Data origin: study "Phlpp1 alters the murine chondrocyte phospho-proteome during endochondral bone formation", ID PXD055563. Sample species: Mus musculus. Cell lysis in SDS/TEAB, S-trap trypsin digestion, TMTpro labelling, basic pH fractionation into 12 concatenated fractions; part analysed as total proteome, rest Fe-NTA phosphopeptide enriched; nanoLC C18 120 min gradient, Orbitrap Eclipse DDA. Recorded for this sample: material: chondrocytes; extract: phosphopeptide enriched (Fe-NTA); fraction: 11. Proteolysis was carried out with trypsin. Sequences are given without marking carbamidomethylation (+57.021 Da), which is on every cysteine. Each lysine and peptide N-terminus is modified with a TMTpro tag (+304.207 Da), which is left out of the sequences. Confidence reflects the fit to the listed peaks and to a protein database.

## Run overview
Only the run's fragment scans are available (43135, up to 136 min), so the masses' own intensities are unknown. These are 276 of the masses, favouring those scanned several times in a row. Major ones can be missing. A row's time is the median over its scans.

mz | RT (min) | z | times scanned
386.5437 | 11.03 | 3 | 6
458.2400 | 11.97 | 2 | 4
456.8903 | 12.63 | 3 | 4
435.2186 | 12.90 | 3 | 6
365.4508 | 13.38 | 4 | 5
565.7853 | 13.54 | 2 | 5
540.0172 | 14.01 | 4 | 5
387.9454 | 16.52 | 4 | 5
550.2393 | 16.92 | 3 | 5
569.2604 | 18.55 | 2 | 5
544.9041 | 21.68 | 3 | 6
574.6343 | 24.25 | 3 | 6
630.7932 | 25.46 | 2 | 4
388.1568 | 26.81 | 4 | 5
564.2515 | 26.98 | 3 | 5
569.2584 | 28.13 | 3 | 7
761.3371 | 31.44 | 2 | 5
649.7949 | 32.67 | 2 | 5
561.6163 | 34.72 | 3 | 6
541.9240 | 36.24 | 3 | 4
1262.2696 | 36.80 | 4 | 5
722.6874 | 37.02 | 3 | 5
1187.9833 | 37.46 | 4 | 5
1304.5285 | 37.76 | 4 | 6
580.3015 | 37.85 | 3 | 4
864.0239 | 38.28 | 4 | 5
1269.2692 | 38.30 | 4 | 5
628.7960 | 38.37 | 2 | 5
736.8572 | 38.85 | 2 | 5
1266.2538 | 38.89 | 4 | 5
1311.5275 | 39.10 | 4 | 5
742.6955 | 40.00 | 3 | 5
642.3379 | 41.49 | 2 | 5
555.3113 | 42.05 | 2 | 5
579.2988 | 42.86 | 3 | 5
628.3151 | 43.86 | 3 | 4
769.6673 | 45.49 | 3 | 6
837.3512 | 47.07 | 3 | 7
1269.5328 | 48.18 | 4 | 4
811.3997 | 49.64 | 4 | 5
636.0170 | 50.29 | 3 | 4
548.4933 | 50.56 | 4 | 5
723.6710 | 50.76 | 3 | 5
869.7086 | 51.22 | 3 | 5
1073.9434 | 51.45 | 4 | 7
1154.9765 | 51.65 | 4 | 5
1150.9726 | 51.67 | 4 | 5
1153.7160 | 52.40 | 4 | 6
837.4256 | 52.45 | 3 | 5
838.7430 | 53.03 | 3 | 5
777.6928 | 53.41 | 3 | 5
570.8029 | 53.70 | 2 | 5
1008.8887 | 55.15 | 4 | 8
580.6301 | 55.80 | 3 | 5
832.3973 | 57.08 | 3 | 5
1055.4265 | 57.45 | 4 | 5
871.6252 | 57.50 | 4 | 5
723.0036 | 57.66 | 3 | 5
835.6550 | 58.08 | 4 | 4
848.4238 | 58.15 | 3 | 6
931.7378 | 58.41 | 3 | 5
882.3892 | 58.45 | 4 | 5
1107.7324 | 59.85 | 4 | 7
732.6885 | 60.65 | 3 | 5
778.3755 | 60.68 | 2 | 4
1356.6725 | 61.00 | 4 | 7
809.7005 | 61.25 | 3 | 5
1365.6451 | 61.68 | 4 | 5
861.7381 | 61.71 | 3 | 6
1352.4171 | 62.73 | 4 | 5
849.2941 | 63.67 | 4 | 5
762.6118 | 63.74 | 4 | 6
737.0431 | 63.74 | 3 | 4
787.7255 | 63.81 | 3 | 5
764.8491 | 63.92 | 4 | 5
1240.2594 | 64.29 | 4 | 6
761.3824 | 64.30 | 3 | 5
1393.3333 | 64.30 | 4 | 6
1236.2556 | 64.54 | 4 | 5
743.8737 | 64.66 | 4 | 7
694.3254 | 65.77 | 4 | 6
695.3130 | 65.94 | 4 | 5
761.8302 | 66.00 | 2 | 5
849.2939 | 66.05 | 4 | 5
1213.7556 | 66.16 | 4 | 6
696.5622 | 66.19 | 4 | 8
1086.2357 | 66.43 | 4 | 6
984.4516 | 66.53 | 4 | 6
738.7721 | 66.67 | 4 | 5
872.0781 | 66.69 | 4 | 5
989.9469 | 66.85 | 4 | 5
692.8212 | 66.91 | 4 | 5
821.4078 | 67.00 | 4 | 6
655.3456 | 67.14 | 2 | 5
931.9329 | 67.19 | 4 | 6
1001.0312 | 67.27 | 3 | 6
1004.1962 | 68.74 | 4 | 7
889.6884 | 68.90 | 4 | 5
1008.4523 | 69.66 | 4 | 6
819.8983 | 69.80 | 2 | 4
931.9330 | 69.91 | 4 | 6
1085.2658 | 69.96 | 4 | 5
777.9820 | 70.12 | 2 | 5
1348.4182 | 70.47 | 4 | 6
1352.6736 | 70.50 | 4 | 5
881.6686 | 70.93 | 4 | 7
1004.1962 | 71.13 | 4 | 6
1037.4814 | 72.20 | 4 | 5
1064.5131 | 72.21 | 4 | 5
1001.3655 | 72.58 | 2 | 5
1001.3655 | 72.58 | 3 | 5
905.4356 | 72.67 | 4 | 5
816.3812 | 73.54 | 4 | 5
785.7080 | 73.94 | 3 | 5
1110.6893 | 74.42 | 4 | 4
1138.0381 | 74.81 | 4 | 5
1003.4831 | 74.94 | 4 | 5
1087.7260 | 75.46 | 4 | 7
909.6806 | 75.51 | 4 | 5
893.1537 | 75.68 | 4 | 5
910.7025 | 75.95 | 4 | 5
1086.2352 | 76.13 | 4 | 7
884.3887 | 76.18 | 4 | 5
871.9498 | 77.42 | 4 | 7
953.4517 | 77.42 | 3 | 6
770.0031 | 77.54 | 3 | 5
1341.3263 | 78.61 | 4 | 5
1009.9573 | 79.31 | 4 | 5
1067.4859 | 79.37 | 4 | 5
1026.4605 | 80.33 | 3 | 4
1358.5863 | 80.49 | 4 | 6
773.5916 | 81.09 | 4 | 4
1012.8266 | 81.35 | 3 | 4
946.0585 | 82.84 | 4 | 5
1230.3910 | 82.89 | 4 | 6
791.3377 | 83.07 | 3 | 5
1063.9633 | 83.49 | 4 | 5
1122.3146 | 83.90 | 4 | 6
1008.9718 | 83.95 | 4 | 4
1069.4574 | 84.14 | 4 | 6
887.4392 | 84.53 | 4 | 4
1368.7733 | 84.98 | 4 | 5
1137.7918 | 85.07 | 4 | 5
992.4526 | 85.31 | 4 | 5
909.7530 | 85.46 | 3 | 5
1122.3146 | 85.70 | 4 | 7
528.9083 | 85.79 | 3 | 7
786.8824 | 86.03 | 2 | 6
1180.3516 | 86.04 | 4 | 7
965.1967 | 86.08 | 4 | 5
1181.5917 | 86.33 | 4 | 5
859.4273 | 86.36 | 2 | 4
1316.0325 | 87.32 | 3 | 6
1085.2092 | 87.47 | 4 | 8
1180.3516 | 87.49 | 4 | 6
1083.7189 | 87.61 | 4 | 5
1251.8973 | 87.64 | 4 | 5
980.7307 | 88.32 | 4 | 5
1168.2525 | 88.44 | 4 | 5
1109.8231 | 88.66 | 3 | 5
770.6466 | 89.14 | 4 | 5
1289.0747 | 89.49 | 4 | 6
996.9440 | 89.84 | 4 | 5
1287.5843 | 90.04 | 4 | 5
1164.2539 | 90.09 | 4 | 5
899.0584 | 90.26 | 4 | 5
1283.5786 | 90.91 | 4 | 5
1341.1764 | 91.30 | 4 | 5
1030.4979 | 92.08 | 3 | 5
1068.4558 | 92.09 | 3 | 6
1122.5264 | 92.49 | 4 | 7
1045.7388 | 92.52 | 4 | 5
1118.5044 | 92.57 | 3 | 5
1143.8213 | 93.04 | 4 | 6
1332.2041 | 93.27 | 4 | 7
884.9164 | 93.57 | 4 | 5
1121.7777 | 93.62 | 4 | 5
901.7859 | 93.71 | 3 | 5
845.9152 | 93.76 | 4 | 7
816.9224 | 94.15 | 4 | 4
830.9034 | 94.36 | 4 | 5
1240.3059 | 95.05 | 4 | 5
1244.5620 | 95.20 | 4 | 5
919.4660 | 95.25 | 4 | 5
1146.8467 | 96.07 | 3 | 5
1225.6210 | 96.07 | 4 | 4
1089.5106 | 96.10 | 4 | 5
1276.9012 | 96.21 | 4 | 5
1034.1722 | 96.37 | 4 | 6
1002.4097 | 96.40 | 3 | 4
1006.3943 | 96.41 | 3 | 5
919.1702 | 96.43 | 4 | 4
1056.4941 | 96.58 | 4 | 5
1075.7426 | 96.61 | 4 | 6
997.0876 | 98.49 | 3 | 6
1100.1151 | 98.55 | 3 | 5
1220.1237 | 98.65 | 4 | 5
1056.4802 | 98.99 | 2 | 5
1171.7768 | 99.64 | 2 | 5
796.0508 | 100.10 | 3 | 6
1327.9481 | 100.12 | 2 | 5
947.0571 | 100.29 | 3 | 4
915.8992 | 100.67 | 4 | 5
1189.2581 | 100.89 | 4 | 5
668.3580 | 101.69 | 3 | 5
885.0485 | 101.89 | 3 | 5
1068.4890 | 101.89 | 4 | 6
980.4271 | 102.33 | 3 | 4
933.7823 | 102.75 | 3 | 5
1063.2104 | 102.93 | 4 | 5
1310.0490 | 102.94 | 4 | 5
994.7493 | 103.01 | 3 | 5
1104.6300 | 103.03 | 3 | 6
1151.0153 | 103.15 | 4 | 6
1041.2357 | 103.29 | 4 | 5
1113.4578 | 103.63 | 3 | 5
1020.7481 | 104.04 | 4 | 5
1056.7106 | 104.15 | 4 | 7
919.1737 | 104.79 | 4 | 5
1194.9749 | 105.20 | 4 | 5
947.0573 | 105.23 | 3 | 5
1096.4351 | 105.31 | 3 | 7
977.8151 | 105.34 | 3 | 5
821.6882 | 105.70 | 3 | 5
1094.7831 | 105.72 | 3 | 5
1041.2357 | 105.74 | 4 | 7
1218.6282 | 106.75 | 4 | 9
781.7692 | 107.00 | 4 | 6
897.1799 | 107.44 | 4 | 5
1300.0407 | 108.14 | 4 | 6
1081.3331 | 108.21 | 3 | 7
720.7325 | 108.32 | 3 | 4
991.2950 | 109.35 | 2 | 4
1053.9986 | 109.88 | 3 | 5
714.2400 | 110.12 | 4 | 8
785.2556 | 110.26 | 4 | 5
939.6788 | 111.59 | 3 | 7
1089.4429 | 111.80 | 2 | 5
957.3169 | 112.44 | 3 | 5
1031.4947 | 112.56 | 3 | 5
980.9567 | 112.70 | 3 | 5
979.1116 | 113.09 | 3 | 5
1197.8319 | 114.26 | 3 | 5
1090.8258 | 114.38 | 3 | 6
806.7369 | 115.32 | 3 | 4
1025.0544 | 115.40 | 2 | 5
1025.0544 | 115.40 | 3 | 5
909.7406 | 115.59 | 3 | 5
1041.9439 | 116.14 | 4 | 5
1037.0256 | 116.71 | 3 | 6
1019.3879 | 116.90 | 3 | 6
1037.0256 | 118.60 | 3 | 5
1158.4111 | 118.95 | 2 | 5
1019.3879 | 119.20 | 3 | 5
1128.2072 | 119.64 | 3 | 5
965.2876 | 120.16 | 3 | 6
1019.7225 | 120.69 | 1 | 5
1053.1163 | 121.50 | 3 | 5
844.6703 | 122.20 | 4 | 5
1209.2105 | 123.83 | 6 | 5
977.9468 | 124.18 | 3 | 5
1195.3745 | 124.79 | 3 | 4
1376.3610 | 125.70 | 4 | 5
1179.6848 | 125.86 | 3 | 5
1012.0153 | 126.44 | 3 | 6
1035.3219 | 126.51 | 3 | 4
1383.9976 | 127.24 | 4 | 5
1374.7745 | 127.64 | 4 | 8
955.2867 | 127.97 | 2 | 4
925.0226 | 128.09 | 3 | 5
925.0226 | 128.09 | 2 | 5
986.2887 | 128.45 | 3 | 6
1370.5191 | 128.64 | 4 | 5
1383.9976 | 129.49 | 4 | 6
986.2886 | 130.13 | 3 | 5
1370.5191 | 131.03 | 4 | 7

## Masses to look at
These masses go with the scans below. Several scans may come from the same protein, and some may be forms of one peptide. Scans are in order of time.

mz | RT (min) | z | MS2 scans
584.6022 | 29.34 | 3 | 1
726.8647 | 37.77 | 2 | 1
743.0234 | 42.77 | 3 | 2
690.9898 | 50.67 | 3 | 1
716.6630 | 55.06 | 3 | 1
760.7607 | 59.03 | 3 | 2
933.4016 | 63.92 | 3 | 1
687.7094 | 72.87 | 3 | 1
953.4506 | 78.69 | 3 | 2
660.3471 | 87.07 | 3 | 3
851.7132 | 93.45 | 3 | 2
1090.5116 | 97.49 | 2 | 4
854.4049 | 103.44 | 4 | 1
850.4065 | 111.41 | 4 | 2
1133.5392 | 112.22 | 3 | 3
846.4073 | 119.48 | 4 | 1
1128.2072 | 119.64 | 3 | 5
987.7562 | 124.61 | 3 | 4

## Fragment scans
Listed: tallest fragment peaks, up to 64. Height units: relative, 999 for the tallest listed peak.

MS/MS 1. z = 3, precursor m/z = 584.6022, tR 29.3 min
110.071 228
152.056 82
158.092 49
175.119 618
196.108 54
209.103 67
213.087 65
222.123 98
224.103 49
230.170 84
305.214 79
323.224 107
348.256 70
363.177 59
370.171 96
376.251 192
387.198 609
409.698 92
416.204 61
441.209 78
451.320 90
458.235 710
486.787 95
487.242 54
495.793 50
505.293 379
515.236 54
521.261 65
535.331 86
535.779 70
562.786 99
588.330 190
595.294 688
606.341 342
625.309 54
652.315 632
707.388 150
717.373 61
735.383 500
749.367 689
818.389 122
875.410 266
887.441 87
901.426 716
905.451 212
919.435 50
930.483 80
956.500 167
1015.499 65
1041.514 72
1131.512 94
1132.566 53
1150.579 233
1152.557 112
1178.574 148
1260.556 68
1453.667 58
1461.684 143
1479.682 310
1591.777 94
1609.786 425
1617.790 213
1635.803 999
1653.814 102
Fragment annotation: imm(H) at 110.071, y1-NH3+ at 158.092, y1+ at 175.119, HA internal at 209.103, PD internal at 213.087, intact tag at 305.214, a1+ at 348.256, PGHA internal at 363.177, y3-NH3+ at 370.171, b1+ at 376.251, y3+ at 387.198, y8-H3PO4++ at 409.698, y4-NH3+ at 441.209, y4+ at 458.235, b2+ at 505.293, b3-H2O+ at 588.330, y5+ at 595.294, b3+ at 606.341, y6+ at 652.315, a4+ at 707.388, b4-H2O+ at 717.373, b4+ at 735.383, y7+ at 749.367, y8-H3PO4+ at 818.389, b6-H3PO4+ at 905.451, y9-H3PO4+ at 919.435
Peptide call: AETETS(ph)PGHAPDR [99%]
From: Transmembrane protein 51 (Tmem51, Q99LG1)

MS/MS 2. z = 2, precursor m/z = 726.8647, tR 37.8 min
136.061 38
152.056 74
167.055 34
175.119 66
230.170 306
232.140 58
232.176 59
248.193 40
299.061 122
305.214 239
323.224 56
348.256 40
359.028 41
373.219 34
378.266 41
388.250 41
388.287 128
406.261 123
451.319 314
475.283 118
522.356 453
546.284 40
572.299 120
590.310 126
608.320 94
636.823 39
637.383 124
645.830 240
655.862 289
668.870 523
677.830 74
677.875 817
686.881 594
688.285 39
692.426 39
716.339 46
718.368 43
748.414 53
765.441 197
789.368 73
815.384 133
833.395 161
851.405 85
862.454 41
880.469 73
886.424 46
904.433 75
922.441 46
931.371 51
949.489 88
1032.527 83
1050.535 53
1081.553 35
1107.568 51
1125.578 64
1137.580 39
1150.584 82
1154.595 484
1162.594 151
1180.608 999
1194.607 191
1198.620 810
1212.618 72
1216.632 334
Fragment annotation: intact tag at 305.214, a1+ at 378.266, b1+ at 406.261, y1+ at 451.319, b2-H3PO4+ at 475.283, y2+ at 522.356, b3-H3PO4+ at 590.310, y3+ at 637.383, p-H3PO4++ at 677.875, b3+ at 688.285, b4-H3PO4+ at 718.368, y4-NH3+ at 748.414, y4+ at 765.441, b5-H3PO4+ at 833.395, y5-H2O+ at 862.454, y5+ at 880.469, b6-H3PO4+ at 904.433, b5+ at 931.371, y6-H3PO4+ at 949.489
Peptide call: TS(ph)DQDAK [99%]
From: La-related protein 4B (Larp4b, Q6A0A2)

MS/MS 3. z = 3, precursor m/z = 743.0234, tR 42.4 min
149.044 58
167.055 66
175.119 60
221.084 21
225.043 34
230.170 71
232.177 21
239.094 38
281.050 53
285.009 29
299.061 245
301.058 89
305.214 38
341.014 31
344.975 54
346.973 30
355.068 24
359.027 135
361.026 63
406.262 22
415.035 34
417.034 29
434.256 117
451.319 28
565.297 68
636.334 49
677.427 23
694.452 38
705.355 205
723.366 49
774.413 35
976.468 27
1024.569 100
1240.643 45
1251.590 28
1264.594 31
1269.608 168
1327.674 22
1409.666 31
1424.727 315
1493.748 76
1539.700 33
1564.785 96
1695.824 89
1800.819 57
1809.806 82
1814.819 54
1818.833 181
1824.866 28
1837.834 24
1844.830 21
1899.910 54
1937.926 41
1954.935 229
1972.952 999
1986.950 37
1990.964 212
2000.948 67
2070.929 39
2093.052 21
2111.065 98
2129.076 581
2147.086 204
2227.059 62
Fragment annotation: y1+ at 175.119, intact tag at 305.214, a1+ at 406.262, b1+ at 434.256, b2+ at 565.297, b3+ at 636.334, y3-NH3+ at 677.427, y3+ at 694.452, b4-H3PO4+ at 705.355, b7-H3PO4+ at 976.468, y6+ at 1024.569, y8+ at 1240.643, y9+ at 1327.674, y10+ at 1424.727, y11-H3PO4+ at 1493.748, y12-H3PO4+ at 1564.785, y13-H3PO4+ at 1695.824, p+ at 2227.059
Peptide call: EMAS(ph)PSSESNESKR [95%]
From: SEC23-interacting protein (Sec23ip, Q6NZC7)

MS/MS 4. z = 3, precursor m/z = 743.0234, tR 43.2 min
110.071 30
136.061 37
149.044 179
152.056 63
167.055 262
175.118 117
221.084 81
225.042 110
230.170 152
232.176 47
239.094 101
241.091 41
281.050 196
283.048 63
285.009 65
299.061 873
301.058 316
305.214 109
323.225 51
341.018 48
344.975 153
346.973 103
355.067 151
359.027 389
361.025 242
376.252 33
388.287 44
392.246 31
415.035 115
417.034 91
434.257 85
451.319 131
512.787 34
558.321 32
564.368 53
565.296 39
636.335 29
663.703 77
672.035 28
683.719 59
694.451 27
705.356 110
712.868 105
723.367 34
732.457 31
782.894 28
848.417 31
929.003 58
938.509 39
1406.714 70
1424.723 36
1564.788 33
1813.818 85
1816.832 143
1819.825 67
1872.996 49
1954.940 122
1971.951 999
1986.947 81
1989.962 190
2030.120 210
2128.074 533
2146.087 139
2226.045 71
Same precursor as scan 3. The peaks in common include scan 3's b1+, b2+, b3+, y1+, y3+ and y10+.
Fragment annotation: y1+ at 175.118, intact tag at 305.214, b1+ at 434.257, y6++ at 512.787, b2+ at 565.296, b3+ at 636.335, y3+ at 694.451, b4-H3PO4+ at 705.356, y10++ at 712.868, y12-H3PO4++ at 782.894, y13-H3PO4++ at 848.417, y10-H2O+ at 1406.714, y10+ at 1424.723, y12-H3PO4+ at 1564.788
Peptide call: EMAS(ph)PSSESNESKR [85%]; else anything else [15%]
From: SEC23-interacting protein (Sec23ip, Q6NZC7)

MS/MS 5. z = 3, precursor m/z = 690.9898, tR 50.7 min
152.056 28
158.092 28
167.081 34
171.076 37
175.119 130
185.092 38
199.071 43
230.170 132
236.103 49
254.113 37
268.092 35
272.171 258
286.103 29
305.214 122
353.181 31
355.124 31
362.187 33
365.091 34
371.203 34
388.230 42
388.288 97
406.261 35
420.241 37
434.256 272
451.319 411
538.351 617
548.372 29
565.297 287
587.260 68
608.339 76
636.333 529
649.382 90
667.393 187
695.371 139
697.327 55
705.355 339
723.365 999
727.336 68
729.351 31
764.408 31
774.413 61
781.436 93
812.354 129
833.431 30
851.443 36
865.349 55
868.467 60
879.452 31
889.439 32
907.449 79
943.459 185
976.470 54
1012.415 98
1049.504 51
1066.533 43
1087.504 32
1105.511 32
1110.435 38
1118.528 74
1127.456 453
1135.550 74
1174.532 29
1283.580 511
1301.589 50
Compared with scan 3, the neutral mass is about 156.10 Da lighter. Recurring here: that scan's b1+, b2+ and b3+. Shifted by that mass: that scan's y3+ to 538.351 (y2+ here), y6+ to 868.467 (y5+ here).
Fragment annotation: SP-H2O internal at 167.081, SP internal at 185.092, intact tag at 305.214, a1+ at 406.261, b1+ at 434.256, y1+ at 451.319, y2+ at 538.351, b2+ at 565.297, a3+ at 608.339, b3+ at 636.333, y3-H2O+ at 649.382, y3+ at 667.393, a4+ at 695.371, b4-H2O+ at 705.355, b4+ at 723.365, y4-NH3+ at 764.408, y4+ at 781.436, y5-NH3+ at 851.443, y5+ at 868.467, a6+ at 879.452, b6-H2O+ at 889.439, b6+ at 907.449, b7-H3PO4+ at 976.470, y7-H3PO4+ at 1066.533, b8-H3PO4+ at 1105.511
Peptide call: EMASPSS(ph)ESNESK [90%]; else EMASPS(ph)SESNESK [5%]
From: SEC23-interacting protein (Sec23ip, Q6NZC7)

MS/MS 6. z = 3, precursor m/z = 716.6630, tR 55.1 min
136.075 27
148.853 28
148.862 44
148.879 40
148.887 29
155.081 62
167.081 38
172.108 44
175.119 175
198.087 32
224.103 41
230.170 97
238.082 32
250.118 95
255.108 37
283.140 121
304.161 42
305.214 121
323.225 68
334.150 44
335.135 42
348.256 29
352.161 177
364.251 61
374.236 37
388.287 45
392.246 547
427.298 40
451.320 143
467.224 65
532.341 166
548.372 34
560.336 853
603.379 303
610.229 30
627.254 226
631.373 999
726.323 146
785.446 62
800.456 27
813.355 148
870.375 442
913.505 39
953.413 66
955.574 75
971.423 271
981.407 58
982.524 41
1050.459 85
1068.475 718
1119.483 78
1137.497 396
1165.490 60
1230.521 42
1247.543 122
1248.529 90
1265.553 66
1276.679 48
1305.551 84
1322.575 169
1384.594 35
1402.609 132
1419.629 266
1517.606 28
Fragment annotation: imm(Y) at 136.075, PG internal at 155.081, y1+ at 175.119, PGQ internal at 283.140, y2+ at 304.161, intact tag at 305.214, a1+ at 364.251, b1+ at 392.246, y3+ at 467.224, a3+ at 532.341, b3+ at 560.336, a4+ at 603.379, y4-NH3+ at 610.229, y4+ at 627.254, b4+ at 631.373, y5+ at 726.323, b6+ at 785.446, y6+ at 813.355, y7+ at 870.375, b7+ at 913.505, y8-H2O+ at 953.413, y8+ at 971.423, b8-H3PO4+ at 982.524, y9-H2O+ at 1050.459, y9+ at 1068.475, y10-H3PO4+ at 1137.497, y11-H3PO4+ at 1265.553, y12-H3PO4+ at 1322.575, y13-H3PO4+ at 1419.629, y13+ at 1517.606
Peptide call: SPAAPGQS(ph)PTGSVCYER [99%]
From: Cold shock domain-containing protein E1 (Csde1, Q91W50)

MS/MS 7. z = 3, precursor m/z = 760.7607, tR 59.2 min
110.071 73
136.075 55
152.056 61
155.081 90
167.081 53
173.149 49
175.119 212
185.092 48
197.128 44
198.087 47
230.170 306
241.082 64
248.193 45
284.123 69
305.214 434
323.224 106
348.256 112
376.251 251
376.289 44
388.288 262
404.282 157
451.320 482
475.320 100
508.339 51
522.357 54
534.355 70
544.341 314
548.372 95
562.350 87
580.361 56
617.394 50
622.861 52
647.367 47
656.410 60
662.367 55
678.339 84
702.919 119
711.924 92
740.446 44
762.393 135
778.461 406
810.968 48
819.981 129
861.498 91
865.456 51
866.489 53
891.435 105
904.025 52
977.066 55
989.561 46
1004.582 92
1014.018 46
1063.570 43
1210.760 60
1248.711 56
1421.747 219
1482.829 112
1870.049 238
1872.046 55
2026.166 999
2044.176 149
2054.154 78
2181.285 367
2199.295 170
Fragment annotation: intact tag at 305.214, a1+ at 348.256, b1+ at 376.251, y1+ at 451.320, b2+ at 475.320, b3-H3PO4+ at 544.341, y2-H2O+ at 562.350, y2+ at 580.361, y6++ at 656.410, b8-H3PO4++ at 702.919, y7-H2O++ at 711.924, y4+ at 778.461, y9-H2O++ at 810.968, y9++ at 819.981, PTETK internal at 861.498, b11-H3PO4++ at 866.489, y11-H3PO4++ at 904.025, y5+ at 1210.760
Peptide call: AVS(ph)PTETKPTEK [98%]
From: Titin (Ttn, A2ASS6)

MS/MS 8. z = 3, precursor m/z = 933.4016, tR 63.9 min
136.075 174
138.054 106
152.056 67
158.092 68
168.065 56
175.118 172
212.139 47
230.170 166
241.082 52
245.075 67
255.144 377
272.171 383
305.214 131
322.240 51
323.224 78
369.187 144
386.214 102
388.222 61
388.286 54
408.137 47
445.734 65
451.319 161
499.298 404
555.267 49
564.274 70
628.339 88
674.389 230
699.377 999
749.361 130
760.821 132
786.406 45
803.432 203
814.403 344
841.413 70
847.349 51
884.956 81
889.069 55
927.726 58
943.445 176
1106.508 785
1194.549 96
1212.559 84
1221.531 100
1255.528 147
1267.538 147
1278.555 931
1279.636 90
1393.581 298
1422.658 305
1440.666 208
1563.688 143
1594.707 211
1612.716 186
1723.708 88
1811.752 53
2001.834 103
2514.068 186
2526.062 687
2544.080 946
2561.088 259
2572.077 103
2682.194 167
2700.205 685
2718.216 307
Fragment annotation: imm(Y) at 136.075, y1-NH3+ at 158.092, y1+ at 175.118, ED internal at 245.075, y2-NH3+ at 255.144, y2+ at 272.171, intact tag at 305.214, y3-NH3+ at 369.187, y3+ at 386.214, DYE internal at 408.137, b6-H3PO4++ at 445.734, y4+ at 499.298, y5+ at 628.339, b4-H3PO4+ at 674.389, y6+ at 699.377, b11++ at 760.821, b5-H3PO4+ at 803.432, y7+ at 814.403, p-NH3+++ at 927.726, y8+ at 943.445, y9+ at 1106.508, b9-H3PO4+ at 1194.549, y10+ at 1221.531, y11+ at 1278.555, y12+ at 1393.581, b11-H3PO4+ at 1422.658, y14+ at 1563.688, b13-H3PO4+ at 1594.707, y15+ at 1723.708, b16-H3PO4+ at 2001.834
Peptide call: GRSS(ph)ESSCGLDGDYEDAELNPR [35%]; else GRSSES(ph)SCGLDGDYEDAELNPR [35%]; else GRS(ph)SESSCGLDGDYEDAELNPR [25%]
From: Breakpoint cluster region protein (Bcr, Q6PAJ1)

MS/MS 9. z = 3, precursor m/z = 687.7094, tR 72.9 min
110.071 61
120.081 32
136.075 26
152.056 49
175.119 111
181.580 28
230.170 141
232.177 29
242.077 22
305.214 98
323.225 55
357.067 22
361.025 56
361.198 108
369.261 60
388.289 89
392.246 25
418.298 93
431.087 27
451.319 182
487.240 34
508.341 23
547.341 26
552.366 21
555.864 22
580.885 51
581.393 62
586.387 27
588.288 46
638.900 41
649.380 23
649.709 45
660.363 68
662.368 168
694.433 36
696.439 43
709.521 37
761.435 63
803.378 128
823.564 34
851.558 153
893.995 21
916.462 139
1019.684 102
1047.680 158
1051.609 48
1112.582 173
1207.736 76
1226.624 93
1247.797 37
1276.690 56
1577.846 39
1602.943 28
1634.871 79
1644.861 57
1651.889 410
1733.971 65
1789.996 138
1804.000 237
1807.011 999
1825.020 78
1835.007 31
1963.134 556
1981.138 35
Fragment annotation: y1+ at 175.119, intact tag at 305.214, y2+ at 361.198, b1++ at 369.261, y4-H3PO4+ at 487.240, b5++ at 580.885, b5++ isotope at 581.393, y5-H3PO4+ at 588.288, a1+ at 709.521, y7-H3PO4+ at 803.378, a2+ at 823.564, b2+ at 851.558, y8-H3PO4+ at 916.462, a4+ at 1019.684, b4+ at 1047.680, y10-H3PO4+ at 1112.582, y11-H3PO4+ at 1226.624, b6+ at 1247.797, b10-H3PO4+ at 1602.943
Peptide call: KNPVLSQTGS(ph)WR [80%]; else KNPVLSQT(ph)GSWR [15%]
From: Neuron navigator 2 (Nav2, V9GXT3)

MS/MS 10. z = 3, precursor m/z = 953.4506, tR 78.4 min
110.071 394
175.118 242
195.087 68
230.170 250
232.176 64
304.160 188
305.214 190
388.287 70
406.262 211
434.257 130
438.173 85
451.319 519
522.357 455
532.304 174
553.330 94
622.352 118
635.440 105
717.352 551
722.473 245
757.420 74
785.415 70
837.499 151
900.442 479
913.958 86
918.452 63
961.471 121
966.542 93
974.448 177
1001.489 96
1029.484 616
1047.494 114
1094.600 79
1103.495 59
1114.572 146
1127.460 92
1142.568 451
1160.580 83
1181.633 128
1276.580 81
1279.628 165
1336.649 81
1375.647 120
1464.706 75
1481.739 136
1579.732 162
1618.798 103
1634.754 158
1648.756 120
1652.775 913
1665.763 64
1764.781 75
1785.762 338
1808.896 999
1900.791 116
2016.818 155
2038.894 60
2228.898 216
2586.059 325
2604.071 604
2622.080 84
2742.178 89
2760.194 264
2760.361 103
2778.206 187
Fragment annotation: imm(H) at 110.071, intact tag at 305.214, b1+ at 406.262, HGQD internal at 438.173, y1+ at 451.319, y2+ at 522.357, b2+ at 553.330, b3-H3PO4+ at 622.352, y3+ at 635.440, y4+ at 722.473, b4-H3PO4+ at 785.415, y5+ at 837.499, b5-H3PO4+ at 900.442, y6+ at 966.542, b6-H3PO4+ at 1029.484, y8+ at 1094.600, b6+ at 1127.460, b7-H3PO4+ at 1142.568, y9+ at 1181.633, b8-H3PO4+ at 1279.628, b9-H3PO4+ at 1336.649, b10-H3PO4+ at 1464.706, y12+ at 1481.739, b11-H3PO4+ at 1579.732, y13+ at 1618.798, b16-H3PO4+ at 2038.894
Peptide call: TFS(ph)YDEIHGQDSGAEDSIAK [99%]
From: Chromosome-associated kinesin KIF4 (Kif4, P33174)

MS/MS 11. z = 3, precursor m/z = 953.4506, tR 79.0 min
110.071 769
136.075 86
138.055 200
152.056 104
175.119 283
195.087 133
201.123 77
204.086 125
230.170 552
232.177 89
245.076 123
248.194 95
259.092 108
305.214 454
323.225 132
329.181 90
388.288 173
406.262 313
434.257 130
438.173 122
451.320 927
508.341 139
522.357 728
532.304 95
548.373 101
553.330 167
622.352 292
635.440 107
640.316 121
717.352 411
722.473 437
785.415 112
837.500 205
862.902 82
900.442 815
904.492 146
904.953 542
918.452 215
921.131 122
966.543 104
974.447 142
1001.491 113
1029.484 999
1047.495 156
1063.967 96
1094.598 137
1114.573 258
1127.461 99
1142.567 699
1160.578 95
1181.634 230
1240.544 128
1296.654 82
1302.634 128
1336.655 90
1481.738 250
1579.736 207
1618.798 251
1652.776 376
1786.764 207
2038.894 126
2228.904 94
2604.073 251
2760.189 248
Same precursor as scan 10. Shared peaks include that scan's y3+, y4+, y5+, y6+, y8+, y9+, y12+ and y13+.
Fragment annotation: imm(H) at 110.071, imm(Y) at 136.075, HG internal at 195.087, SI internal at 201.123, DE internal at 245.076, intact tag at 305.214, b1+ at 406.262, HGQD internal at 438.173, y1+ at 451.320, y2+ at 522.357, b2+ at 553.330, b3-H3PO4+ at 622.352, y3+ at 635.440, b8-H3PO4++ at 640.316, y4+ at 722.473, b4-H3PO4+ at 785.415, y5+ at 837.500, b5-H3PO4+ at 900.442, y6+ at 966.543, b6-H3PO4+ at 1029.484, y8+ at 1094.598, b6+ at 1127.461, b7-H3PO4+ at 1142.567, y9+ at 1181.634, b7+ at 1240.544, y10+ at 1296.654, b9-H3PO4+ at 1336.655, y12+ at 1481.738, b11-H3PO4+ at 1579.736, y13+ at 1618.798, b16-H3PO4+ at 2038.894
Peptide call: TFS(ph)YDEIHGQDSGAEDSIAK [99%]
From: Chromosome-associated kinesin KIF4 (Kif4, P33174)

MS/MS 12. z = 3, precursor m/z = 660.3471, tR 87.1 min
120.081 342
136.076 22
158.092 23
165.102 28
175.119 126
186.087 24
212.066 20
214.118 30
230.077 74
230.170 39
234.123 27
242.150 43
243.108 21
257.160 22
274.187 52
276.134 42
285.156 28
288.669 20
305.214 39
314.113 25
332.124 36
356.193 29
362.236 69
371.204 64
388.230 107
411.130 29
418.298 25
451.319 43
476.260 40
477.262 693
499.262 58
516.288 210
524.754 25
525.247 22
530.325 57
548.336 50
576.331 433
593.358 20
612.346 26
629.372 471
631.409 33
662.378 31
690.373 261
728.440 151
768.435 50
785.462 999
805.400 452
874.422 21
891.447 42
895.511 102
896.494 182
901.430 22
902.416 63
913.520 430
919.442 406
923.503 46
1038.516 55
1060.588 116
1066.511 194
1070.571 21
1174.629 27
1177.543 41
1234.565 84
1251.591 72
Fragment annotation: imm(F) at 120.081, y1-NH3+ at 158.092, y1+ at 175.119, QG internal at 186.087, VN internal at 214.118, ND internal at 230.077, LQ internal at 242.150, QN internal at 243.108, y2-NH3+ at 257.160, y2+ at 274.187, FQ internal at 276.134, QGV internal at 285.156, intact tag at 305.214, LQN internal at 356.193, b1+ at 362.236, y3-NH3+ at 371.204, y3+ at 388.230, b2+ at 477.262, y4-NH3+ at 499.262, y4+ at 516.288, a3+ at 548.336, b3+ at 576.331, y5-NH3+ at 612.346, y5+ at 629.372, a4+ at 662.378, b4+ at 690.373, y6+ at 728.440, y7-NH3+ at 768.435, y7+ at 785.462, b5+ at 805.400, a6+ at 891.447, y8-NH3+ at 896.494, b6-H2O+ at 901.430, b6-NH3+ at 902.416, y8+ at 913.520, b6+ at 919.442, a7+ at 1038.516, y9+ at 1060.588, b7+ at 1066.511, y10+ at 1174.629, b8-NH3+ at 1177.543, b9-NH3+ at 1234.565, b9+ at 1251.591
Peptide call: GDVNDNFQGVLQNVR [99%]
From: Thrombospondin-1 (Thbs1, P35441)

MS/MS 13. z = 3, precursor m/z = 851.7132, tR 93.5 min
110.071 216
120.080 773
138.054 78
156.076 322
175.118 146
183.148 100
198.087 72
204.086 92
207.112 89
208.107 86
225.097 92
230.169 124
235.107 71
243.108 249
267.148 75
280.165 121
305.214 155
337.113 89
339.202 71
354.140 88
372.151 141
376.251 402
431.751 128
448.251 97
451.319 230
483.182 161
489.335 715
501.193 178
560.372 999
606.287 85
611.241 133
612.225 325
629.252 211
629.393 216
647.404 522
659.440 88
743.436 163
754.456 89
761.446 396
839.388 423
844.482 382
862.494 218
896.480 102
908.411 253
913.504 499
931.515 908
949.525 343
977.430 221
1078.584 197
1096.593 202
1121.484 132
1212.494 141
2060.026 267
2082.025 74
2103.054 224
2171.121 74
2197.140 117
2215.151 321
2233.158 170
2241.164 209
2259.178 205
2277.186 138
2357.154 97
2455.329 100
Fragment annotation: imm(H) at 110.071, imm(F) at 120.080, y1+ at 156.076, SF-CO internal at 207.112, y2-H2O+ at 225.097, SF internal at 235.107, y2+ at 243.108, intact tag at 305.214, PIQ internal at 339.202, y3-H2O+ at 354.140, y3+ at 372.151, b1+ at 376.251, y4-H2O+ at 483.182, b2+ at 489.335, y4+ at 501.193, b3+ at 560.372, y5-H2O+ at 611.241, y10++ at 612.225, y5+ at 629.252, b4-H2O+ at 629.393, b4+ at 647.404, b5-H2O+ at 743.436, b5+ at 761.446, y7+ at 839.388, b6-H2O+ at 844.482, b6+ at 862.494, y8-H3PO4+ at 908.411, b7-H2O+ at 931.515, b7+ at 949.525, b8-H2O+ at 1078.584, b8+ at 1096.593, y11-H3PO4+ at 1212.494
Peptide call: ALASNTSFFSGCS(ph)PIQEESH [55%]; else ALASNTSFFS(ph)GCSPIQEESH [45%]
From: Chromosome-associated kinesin KIF4 (Kif4, P33174)

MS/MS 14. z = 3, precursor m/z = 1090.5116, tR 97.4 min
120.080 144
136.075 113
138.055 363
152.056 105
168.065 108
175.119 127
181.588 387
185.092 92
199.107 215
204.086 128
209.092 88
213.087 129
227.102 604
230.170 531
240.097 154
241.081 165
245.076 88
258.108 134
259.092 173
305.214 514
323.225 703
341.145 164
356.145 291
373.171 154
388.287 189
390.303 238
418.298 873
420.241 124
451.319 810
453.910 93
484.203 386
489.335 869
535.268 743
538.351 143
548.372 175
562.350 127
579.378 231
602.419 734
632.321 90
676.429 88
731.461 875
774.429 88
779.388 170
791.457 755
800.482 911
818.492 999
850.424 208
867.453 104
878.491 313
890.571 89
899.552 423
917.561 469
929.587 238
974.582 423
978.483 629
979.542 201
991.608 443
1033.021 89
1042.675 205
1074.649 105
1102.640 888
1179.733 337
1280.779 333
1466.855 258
Fragment annotation: imm(F) at 120.080, intact tag at 305.214, QPD internal at 341.145, b1+ at 420.241, y1+ at 451.319, b2+ at 535.268, y2-NH3+ at 562.350, y2+ at 579.378, b3+ at 632.321, y4-NH3+ at 774.429, b4+ at 779.388, y4+ at 791.457, b5+ at 850.424, y5+ at 878.491, b6+ at 978.483, y6+ at 979.542
Peptide call: DDPFAQPDQSAPSSFDS(ph)LTSPDQK with an M+1 precursor [30%]; else DDPFAQPDQS(ph)APSSFDSLTSPDQK with an M+1 precursor [30%]; else DDPFAQPDQSAPSS(ph)FDSLTSPDQK with an M+1 precursor [15%]; else DDPFAQPDQSAPS(ph)SFDSLTSPDQK with an M+1 precursor [15%]
From: Disabled homolog 2 (Dab2, P98078)

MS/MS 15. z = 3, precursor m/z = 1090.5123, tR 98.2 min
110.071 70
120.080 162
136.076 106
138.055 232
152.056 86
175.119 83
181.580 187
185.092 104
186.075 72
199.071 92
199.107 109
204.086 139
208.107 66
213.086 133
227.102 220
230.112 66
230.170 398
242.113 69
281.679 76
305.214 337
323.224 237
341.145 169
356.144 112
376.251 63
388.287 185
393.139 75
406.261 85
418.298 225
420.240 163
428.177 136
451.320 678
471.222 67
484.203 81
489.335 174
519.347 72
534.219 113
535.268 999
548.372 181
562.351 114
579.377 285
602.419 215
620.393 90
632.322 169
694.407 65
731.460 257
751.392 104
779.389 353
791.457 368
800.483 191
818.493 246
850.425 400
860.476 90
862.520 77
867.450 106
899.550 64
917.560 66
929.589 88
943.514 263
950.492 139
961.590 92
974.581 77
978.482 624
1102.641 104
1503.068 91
Fragment annotation: imm(F) at 120.080, PS internal at 185.092, DP internal at 213.086, y2-NH3++ at 281.679, intact tag at 305.214, QPD internal at 341.145, b1+ at 420.240, PDQS internal at 428.177, y1+ at 451.320, y5-NH3++ at 471.222, PSSFD internal at 534.219, b2+ at 535.268, y2-NH3+ at 562.351, y2+ at 579.377, b3+ at 632.322, y3+ at 694.407, a4+ at 751.392, b4+ at 779.389, y4+ at 791.457, b5+ at 850.425, y5-H3PO4+ at 860.476, a6+ at 950.492, b6+ at 978.482
Peptide call: DDPFAQPDQSAPSSFDSLTS(ph)PDQK with an M+1 precursor [80%]; else anything else [20%]
From: Disabled homolog 2 (Dab2, P98078), if the peptide is right

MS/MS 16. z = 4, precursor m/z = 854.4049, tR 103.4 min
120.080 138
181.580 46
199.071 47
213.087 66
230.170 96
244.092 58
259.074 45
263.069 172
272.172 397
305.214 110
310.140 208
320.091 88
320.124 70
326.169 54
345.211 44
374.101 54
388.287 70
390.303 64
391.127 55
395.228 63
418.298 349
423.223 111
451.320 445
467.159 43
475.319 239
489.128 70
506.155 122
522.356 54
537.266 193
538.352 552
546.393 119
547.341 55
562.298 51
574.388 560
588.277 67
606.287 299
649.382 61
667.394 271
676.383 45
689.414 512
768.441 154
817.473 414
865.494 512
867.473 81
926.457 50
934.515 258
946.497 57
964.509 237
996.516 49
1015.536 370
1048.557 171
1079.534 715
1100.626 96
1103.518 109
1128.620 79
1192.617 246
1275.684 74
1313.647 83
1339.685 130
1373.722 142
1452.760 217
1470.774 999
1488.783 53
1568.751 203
Fragment annotation: imm(F) at 120.080, PD internal at 213.087, DQ internal at 244.092, M(ox)D internal at 263.069, intact tag at 305.214, PPD internal at 310.140, GDM(ox) internal at 320.091, FGD internal at 320.124, PDL internal at 326.169, a1+ at 390.303, DQM(ox) internal at 391.127, b1+ at 418.298, PPDL internal at 423.223, y1+ at 451.320, FGDM(ox) internal at 467.159, b2+ at 475.319, DQM(ox)D internal at 506.155, PPDLN internal at 537.266, y2+ at 538.352, a3+ at 546.393, b3+ at 574.388, y3-H2O+ at 649.382, y3+ at 667.394, b4+ at 689.414, y4+ at 768.441, b5+ at 817.473, y5+ at 865.494, y6-H3PO4+ at 934.515, b6-H2O+ at 946.497, b6+ at 964.509, b7-CH4SO+ at 1015.536, y7-H3PO4+ at 1048.557, b7+ at 1079.534, b8-CH4SO+ at 1128.620, b8+ at 1192.617, b9-CH4SO+ at 1275.684, b9+ at 1339.685, y10-H3PO4+ at 1373.722, y11-H3PO4+ at 1470.774, y11+ at 1568.751
Peptide call: LGVDQM(ox)DLFGDM(ox)STPPDLNS(ph)PTESK [99%]
From: Disabled homolog 2 (Dab2, P98078)

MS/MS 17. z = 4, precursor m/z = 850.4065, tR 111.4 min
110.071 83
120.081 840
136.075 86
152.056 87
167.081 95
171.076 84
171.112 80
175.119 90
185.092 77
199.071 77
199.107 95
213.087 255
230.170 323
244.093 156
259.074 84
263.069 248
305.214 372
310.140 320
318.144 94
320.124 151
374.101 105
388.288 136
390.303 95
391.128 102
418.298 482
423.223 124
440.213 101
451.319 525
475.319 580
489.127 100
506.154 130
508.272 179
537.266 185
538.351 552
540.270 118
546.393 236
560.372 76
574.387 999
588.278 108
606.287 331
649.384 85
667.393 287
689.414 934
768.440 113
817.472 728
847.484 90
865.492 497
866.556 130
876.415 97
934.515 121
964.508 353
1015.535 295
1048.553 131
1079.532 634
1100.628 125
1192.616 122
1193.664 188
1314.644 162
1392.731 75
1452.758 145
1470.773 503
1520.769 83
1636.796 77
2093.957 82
Compared with scan 16, the neutral mass is about 15.99 Da lighter. The peaks in common include scan 16's b6+, b7+, b8+, y1+, y2+, y3+, y4+ and y5+.
Fragment annotation: imm(F) at 120.081, TP-CO internal at 171.112, PD-CO internal at 185.092, TP internal at 199.107, PD internal at 213.087, DQ internal at 244.093, M(ox)D internal at 263.069, intact tag at 305.214, PPD internal at 310.140, FGD internal at 320.124, a1+ at 390.303, DQM(ox) internal at 391.128, b1+ at 418.298, PPDL internal at 423.223, PDLN internal at 440.213, y1+ at 451.319, b2+ at 475.319, DQM(ox)D internal at 506.154, PPDLN internal at 537.266, y2+ at 538.351, a3+ at 546.393, b3+ at 574.387, y3-H2O+ at 649.384, y3+ at 667.393, b4+ at 689.414, y4+ at 768.440, b5+ at 817.472, y5-H2O+ at 847.484, y5+ at 865.492, y6-H3PO4+ at 934.515, b6+ at 964.508, b7-CH4SO+ at 1015.535, y7-H3PO4+ at 1048.553, b7+ at 1079.532, b8+ at 1192.616, y11-H3PO4+ at 1470.773
Peptide call: LGVDQM(ox)DLFGDMSTPPDLNS(ph)PTESK [99%]
From: Disabled homolog 2 (Dab2, P98078)

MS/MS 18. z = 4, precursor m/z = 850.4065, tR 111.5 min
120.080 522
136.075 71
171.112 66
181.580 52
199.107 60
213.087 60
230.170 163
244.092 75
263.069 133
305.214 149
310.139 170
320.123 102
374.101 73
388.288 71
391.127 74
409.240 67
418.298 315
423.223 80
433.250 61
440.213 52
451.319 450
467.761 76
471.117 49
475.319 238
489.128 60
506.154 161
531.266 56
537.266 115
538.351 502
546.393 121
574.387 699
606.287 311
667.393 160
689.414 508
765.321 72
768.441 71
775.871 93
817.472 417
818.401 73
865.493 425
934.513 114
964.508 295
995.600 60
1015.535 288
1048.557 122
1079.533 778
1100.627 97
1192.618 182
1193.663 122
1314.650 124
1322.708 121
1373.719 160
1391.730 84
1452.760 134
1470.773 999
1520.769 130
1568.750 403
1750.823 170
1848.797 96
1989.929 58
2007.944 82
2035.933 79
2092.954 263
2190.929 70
Same precursor as scan 17 and at about the same time. Recurring here: that scan's b6+, b7+, b8+, y1+, y2+, y3+, y4+ and y5+.
Fragment annotation: imm(F) at 120.080, TP-CO internal at 171.112, TP internal at 199.107, PD internal at 213.087, DQ internal at 244.092, M(ox)D internal at 263.069, intact tag at 305.214, PPD internal at 310.139, FGD internal at 320.123, DQM(ox) internal at 391.127, b1+ at 418.298, PPDL internal at 423.223, y5++ at 433.250, PDLN internal at 440.213, y1+ at 451.319, y6-H3PO4++ at 467.761, b2+ at 475.319, DQM(ox)D internal at 506.154, PPDLN internal at 537.266, y2+ at 538.351, a3+ at 546.393, b3+ at 574.387, y3+ at 667.393, b4+ at 689.414, y4+ at 768.441, y11-H2O++ at 775.871, b5+ at 817.472, y5+ at 865.493, y6-H3PO4+ at 934.513, b6+ at 964.508, b7-CH4SO+ at 1015.535, y7-H3PO4+ at 1048.557, b7+ at 1079.533, b8+ at 1192.618, y10-H3PO4+ at 1373.719, y11-H3PO4+ at 1470.773, y11+ at 1568.750, b16-NH3+ at 2007.944
Peptide call: LGVDQM(ox)DLFGDMSTPPDLNS(ph)PTESK [99%]
From: Disabled homolog 2 (Dab2, P98078)

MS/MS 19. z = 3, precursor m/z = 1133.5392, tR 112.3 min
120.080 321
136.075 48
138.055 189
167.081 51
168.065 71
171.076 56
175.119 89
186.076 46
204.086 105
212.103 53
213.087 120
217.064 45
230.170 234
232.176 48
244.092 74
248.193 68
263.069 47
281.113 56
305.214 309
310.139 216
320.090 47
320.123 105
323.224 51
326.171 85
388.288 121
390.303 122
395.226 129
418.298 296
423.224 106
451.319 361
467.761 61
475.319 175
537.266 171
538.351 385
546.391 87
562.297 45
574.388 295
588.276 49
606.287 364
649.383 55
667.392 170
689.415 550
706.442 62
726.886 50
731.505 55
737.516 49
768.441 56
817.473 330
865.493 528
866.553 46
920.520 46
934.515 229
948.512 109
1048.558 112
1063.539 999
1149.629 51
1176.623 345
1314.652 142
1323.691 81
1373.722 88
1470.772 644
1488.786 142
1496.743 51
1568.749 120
Same neutral mass as scan 17, at another charge. A modification may sit on another residue here, which would move the fragments between the two sites. Recurring here: scan 17's b3+, b4+, b5+, y1+, y2+, y3+, y4+ and y5+.
Fragment annotation: imm(F) at 120.080, PD internal at 213.087, DQ internal at 244.092, DM(ox) internal at 263.069, intact tag at 305.214, PPD internal at 310.139, GDM(ox) internal at 320.090, FGD internal at 320.123, PDL internal at 326.171, a1+ at 390.303, b1+ at 418.298, PPDL internal at 423.224, y1+ at 451.319, y6-H3PO4++ at 467.761, b2+ at 475.319, PPDLN internal at 537.266, y2+ at 538.351, a3+ at 546.391, b3+ at 574.388, y3-H2O+ at 649.383, y3+ at 667.392, b4+ at 689.415, y4+ at 768.441, b5+ at 817.473, y5+ at 865.493, a6+ at 920.520, y6-H3PO4+ at 934.515, b6+ at 948.512, y7-H3PO4+ at 1048.558, b7+ at 1063.539, b8+ at 1176.623, b9+ at 1323.691, y10-H3PO4+ at 1373.722, y11-H3PO4+ at 1470.772, y11+ at 1568.749
Peptide call: LGVDQMDLFGDM(ox)STPPDLNS(ph)PTESK [99%]
From: Disabled homolog 2 (Dab2, P98078)

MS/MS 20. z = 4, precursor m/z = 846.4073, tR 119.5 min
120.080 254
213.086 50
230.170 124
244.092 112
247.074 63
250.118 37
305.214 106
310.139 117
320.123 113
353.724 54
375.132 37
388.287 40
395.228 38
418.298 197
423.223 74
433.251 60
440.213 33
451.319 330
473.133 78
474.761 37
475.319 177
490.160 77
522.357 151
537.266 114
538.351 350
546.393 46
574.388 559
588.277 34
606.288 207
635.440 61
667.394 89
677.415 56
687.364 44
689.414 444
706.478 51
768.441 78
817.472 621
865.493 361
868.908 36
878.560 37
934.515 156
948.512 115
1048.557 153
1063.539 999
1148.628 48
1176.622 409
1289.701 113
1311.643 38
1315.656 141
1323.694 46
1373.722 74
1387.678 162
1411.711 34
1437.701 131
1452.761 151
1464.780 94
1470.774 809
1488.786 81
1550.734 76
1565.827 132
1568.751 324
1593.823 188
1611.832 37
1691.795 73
Compared with scan 19, this peptide measures about 16.00 Da lighter. The peaks in common include that scan's b8+, b9+, y1+, y2+, y3+, y4+, y5+ and y11+.
Fragment annotation: imm(F) at 120.080, PD internal at 213.086, DQ internal at 244.092, MD internal at 247.074, intact tag at 305.214, PPD internal at 310.139, FGD internal at 320.123, DQM internal at 375.132, b1+ at 418.298, PPDL internal at 423.223, y5++ at 433.251, PDLN internal at 440.213, y1+ at 451.319, b2+ at 475.319, DQMD internal at 490.160, PPDLN internal at 537.266, y2+ at 538.351, a3+ at 546.393, b3+ at 574.388, y3+ at 667.394, y10-H3PO4++ at 687.364, b4+ at 689.414, y4+ at 768.441, b5+ at 817.472, y5+ at 865.493, y6-H3PO4+ at 934.515, b6+ at 948.512, y7-H3PO4+ at 1048.557, b7+ at 1063.539, a8+ at 1148.628, b8+ at 1176.622, b9+ at 1323.694, y10-H3PO4+ at 1373.722, y11-H3PO4+ at 1470.774, y11-H2O+ at 1550.734, y11+ at 1568.751, p++ at 1691.795
Peptide call: LGVDQMDLFGDMSTPPDLNS(ph)PTESK [99%]
From: Disabled homolog 2 (Dab2, P98078)

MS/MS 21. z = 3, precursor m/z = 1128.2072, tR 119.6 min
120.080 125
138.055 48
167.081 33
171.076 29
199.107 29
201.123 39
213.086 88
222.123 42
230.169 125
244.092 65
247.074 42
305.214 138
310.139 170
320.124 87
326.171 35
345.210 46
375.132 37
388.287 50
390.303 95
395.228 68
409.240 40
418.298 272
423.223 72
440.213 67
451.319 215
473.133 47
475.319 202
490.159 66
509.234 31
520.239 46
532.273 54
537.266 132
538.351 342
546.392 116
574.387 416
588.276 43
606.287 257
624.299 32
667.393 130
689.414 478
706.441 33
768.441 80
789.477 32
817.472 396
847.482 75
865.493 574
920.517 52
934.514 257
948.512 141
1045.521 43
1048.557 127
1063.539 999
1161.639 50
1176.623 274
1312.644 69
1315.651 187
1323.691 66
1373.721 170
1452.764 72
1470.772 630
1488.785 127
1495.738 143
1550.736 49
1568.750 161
The same neutral mass as scan 20, in a different charge state and at about the same time. Shared peaks include that scan's b8+, b9+, y1+, y2+, y3+, y4+, y5+ and y11+.
Fragment annotation: imm(F) at 120.080, TP internal at 199.107, PD internal at 213.086, DQ internal at 244.092, MD internal at 247.074, intact tag at 305.214, PPD internal at 310.139, FGD internal at 320.124, PDL internal at 326.171, DQM internal at 375.132, a1+ at 390.303, b1+ at 418.298, PPDL internal at 423.223, PDLN internal at 440.213, y1+ at 451.319, b2+ at 475.319, DQMD internal at 490.159, PPDLN internal at 537.266, y2+ at 538.351, a3+ at 546.392, b3+ at 574.387, y3+ at 667.393, b4+ at 689.414, y4+ at 768.441, a5+ at 789.477, b5+ at 817.472, y5-H2O+ at 847.482, y5+ at 865.493, a6+ at 920.517, y6-H3PO4+ at 934.514, b6+ at 948.512, b7-H2O+ at 1045.521, y7-H3PO4+ at 1048.557, b7+ at 1063.539, y8-H3PO4+ at 1161.639, b8+ at 1176.623, b9+ at 1323.691, y10-H3PO4+ at 1373.721, y11-H3PO4+ at 1470.772, b11+ at 1495.738, y11-H2O+ at 1550.736, y11+ at 1568.750
Peptide call: LGVDQMDLFGDMSTPPDLNS(ph)PTESK [99%]
From: Disabled homolog 2 (Dab2, P98078)

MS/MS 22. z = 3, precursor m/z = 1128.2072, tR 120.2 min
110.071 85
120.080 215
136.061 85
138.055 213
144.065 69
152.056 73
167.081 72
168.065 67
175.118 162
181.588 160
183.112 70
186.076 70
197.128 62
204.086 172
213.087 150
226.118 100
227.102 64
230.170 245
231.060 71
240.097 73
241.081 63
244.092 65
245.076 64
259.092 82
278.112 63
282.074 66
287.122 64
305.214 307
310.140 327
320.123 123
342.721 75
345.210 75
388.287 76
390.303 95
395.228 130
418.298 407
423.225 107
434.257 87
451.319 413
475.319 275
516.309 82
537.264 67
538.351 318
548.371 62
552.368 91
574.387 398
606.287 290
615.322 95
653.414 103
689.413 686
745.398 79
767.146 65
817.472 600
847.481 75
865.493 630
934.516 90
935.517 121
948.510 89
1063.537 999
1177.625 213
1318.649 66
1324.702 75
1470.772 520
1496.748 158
Same precursor as scan 21. Recurring here: that scan's b3+, b4+, b5+, b6+, b7+, y1+, y2+ and y5+.
Fragment annotation: imm(F) at 120.080, PD internal at 213.087, DQ internal at 244.092, intact tag at 305.214, PPD internal at 310.140, FGD internal at 320.123, a1+ at 390.303, b1+ at 418.298, PPDL internal at 423.225, y1+ at 451.319, b2+ at 475.319, PPDLN internal at 537.264, y2+ at 538.351, b3+ at 574.387, b4+ at 689.413, b5+ at 817.472, y5-H2O+ at 847.481, y5+ at 865.493, y6-H3PO4+ at 934.516, b6+ at 948.510, b7+ at 1063.537, y11-H3PO4+ at 1470.772
Peptide call: LGVDQMDLFGDMSTPPDLNS(ph)PTESK [98%]
From: Disabled homolog 2 (Dab2, P98078)

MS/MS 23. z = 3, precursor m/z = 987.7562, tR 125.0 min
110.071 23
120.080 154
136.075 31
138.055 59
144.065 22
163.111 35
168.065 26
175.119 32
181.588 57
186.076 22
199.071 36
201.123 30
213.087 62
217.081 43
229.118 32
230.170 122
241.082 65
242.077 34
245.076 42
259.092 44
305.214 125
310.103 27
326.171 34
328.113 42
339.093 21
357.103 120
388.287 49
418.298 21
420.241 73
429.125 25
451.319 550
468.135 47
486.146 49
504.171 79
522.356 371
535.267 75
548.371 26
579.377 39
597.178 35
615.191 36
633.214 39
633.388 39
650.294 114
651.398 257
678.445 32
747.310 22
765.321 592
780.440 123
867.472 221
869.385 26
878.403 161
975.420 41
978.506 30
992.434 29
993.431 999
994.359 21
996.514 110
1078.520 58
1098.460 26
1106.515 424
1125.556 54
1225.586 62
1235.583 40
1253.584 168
Fragment annotation: imm(F) at 120.080, ES-H2O internal at 199.071, DI-CO internal at 201.123, ES internal at 217.081, DI internal at 229.118, EE-H2O internal at 241.082, DE internal at 245.076, EE internal at 259.092, intact tag at 305.214, b1+ at 420.241, y1+ at 451.319, y2+ at 522.356, b2+ at 535.267, y3-H2O+ at 633.388, b3+ at 650.294, y3+ at 651.398, b4-H2O+ at 747.310, b4+ at 765.321, y4+ at 780.440, y5+ at 867.472, b5+ at 878.403, b6-H2O+ at 975.420, y6-H2O+ at 978.506, b6+ at 993.431, y6+ at 996.514, a7+ at 1078.520, b7+ at 1106.515, y7+ at 1125.556, a8+ at 1225.586, b8-H2O+ at 1235.583, b8+ at 1253.584
Peptide call: DDDDIDLFGS(ph)DDEEESEEAK [99%]
From: Elongation factor 1-beta (Eef1b, O70251)

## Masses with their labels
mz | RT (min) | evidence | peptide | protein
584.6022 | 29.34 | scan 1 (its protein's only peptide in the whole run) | AETETS(ph)PGHAPDR | Tmem51 (rests on one peptide)
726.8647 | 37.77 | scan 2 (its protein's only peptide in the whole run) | TS(ph)DQDAK | Larp4b (rests on one peptide)
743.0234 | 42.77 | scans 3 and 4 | EMAS(ph)PSSESNESKR | Sec23ip
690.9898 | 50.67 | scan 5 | EMASPSS(ph)ESNESK (site uncertain) | Sec23ip
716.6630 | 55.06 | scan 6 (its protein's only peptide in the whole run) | SPAAPGQS(ph)PTGSVCYER | Csde1 (rests on one peptide)
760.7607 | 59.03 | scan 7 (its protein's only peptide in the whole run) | AVS(ph)PTETKPTEK | Ttn (rests on one peptide)
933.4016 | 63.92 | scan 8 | GRSS(ph)ESSCGLDGDYEDAELNPR (site uncertain) | Bcr
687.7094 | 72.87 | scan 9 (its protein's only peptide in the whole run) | KNPVLSQTGS(ph)WR (site uncertain) | Nav2 (rests on one peptide)
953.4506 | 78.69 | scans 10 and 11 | TFS(ph)YDEIHGQDSGAEDSIAK | Kif4
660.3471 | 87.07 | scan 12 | GDVNDNFQGVLQNVR | Thbs1
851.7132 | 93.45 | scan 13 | ALASNTSFFSGCS(ph)PIQEESH (site uncertain) | Kif4
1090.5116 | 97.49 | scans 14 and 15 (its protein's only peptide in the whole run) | DDPFAQPDQSAPSSFDSLTS(ph)PDQK with an M+1 precursor (uncertain) | Dab2, if the peptide is right (rests on one peptide)
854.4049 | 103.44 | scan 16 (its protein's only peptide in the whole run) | LGVDQM(ox)DLFGDM(ox)STPPDLNS(ph)PTESK | Dab2 (rests on one peptide)
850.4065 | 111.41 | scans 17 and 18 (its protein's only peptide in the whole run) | LGVDQM(ox)DLFGDMSTPPDLNS(ph)PTESK | Dab2 (rests on one peptide)
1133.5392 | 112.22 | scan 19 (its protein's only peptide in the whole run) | LGVDQMDLFGDM(ox)STPPDLNS(ph)PTESK | Dab2 (rests on one peptide)
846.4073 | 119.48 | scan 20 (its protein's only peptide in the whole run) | LGVDQMDLFGDMSTPPDLNS(ph)PTESK | Dab2 (rests on one peptide)
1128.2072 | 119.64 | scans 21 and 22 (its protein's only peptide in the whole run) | LGVDQMDLFGDMSTPPDLNS(ph)PTESK | Dab2 (rests on one peptide)
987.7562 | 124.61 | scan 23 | DDDDIDLFGS(ph)DDEEESEEAK | Eef1b

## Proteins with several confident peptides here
- Scans 3, 4 and 5: 2 peptides of SEC23-interacting protein (Sec23ip, Q6NZC7). These scans cover residues 732-745 of its 998 residues.
- Scans 10, 11 and 13: 2 peptides of Chromosome-associated kinesin KIF4 (Kif4, P33174). These scans cover residues 800-819 and 1212-1231 of its 1231 residues.
- Scans 14, 16, 17, 18, 19, 20, 21 and 22: 2 peptides of Disabled homolog 2 (Dab2, P98078). These scans cover residues 208-232 and 297-320 of its 766 residues. Scan 15 may belong here too.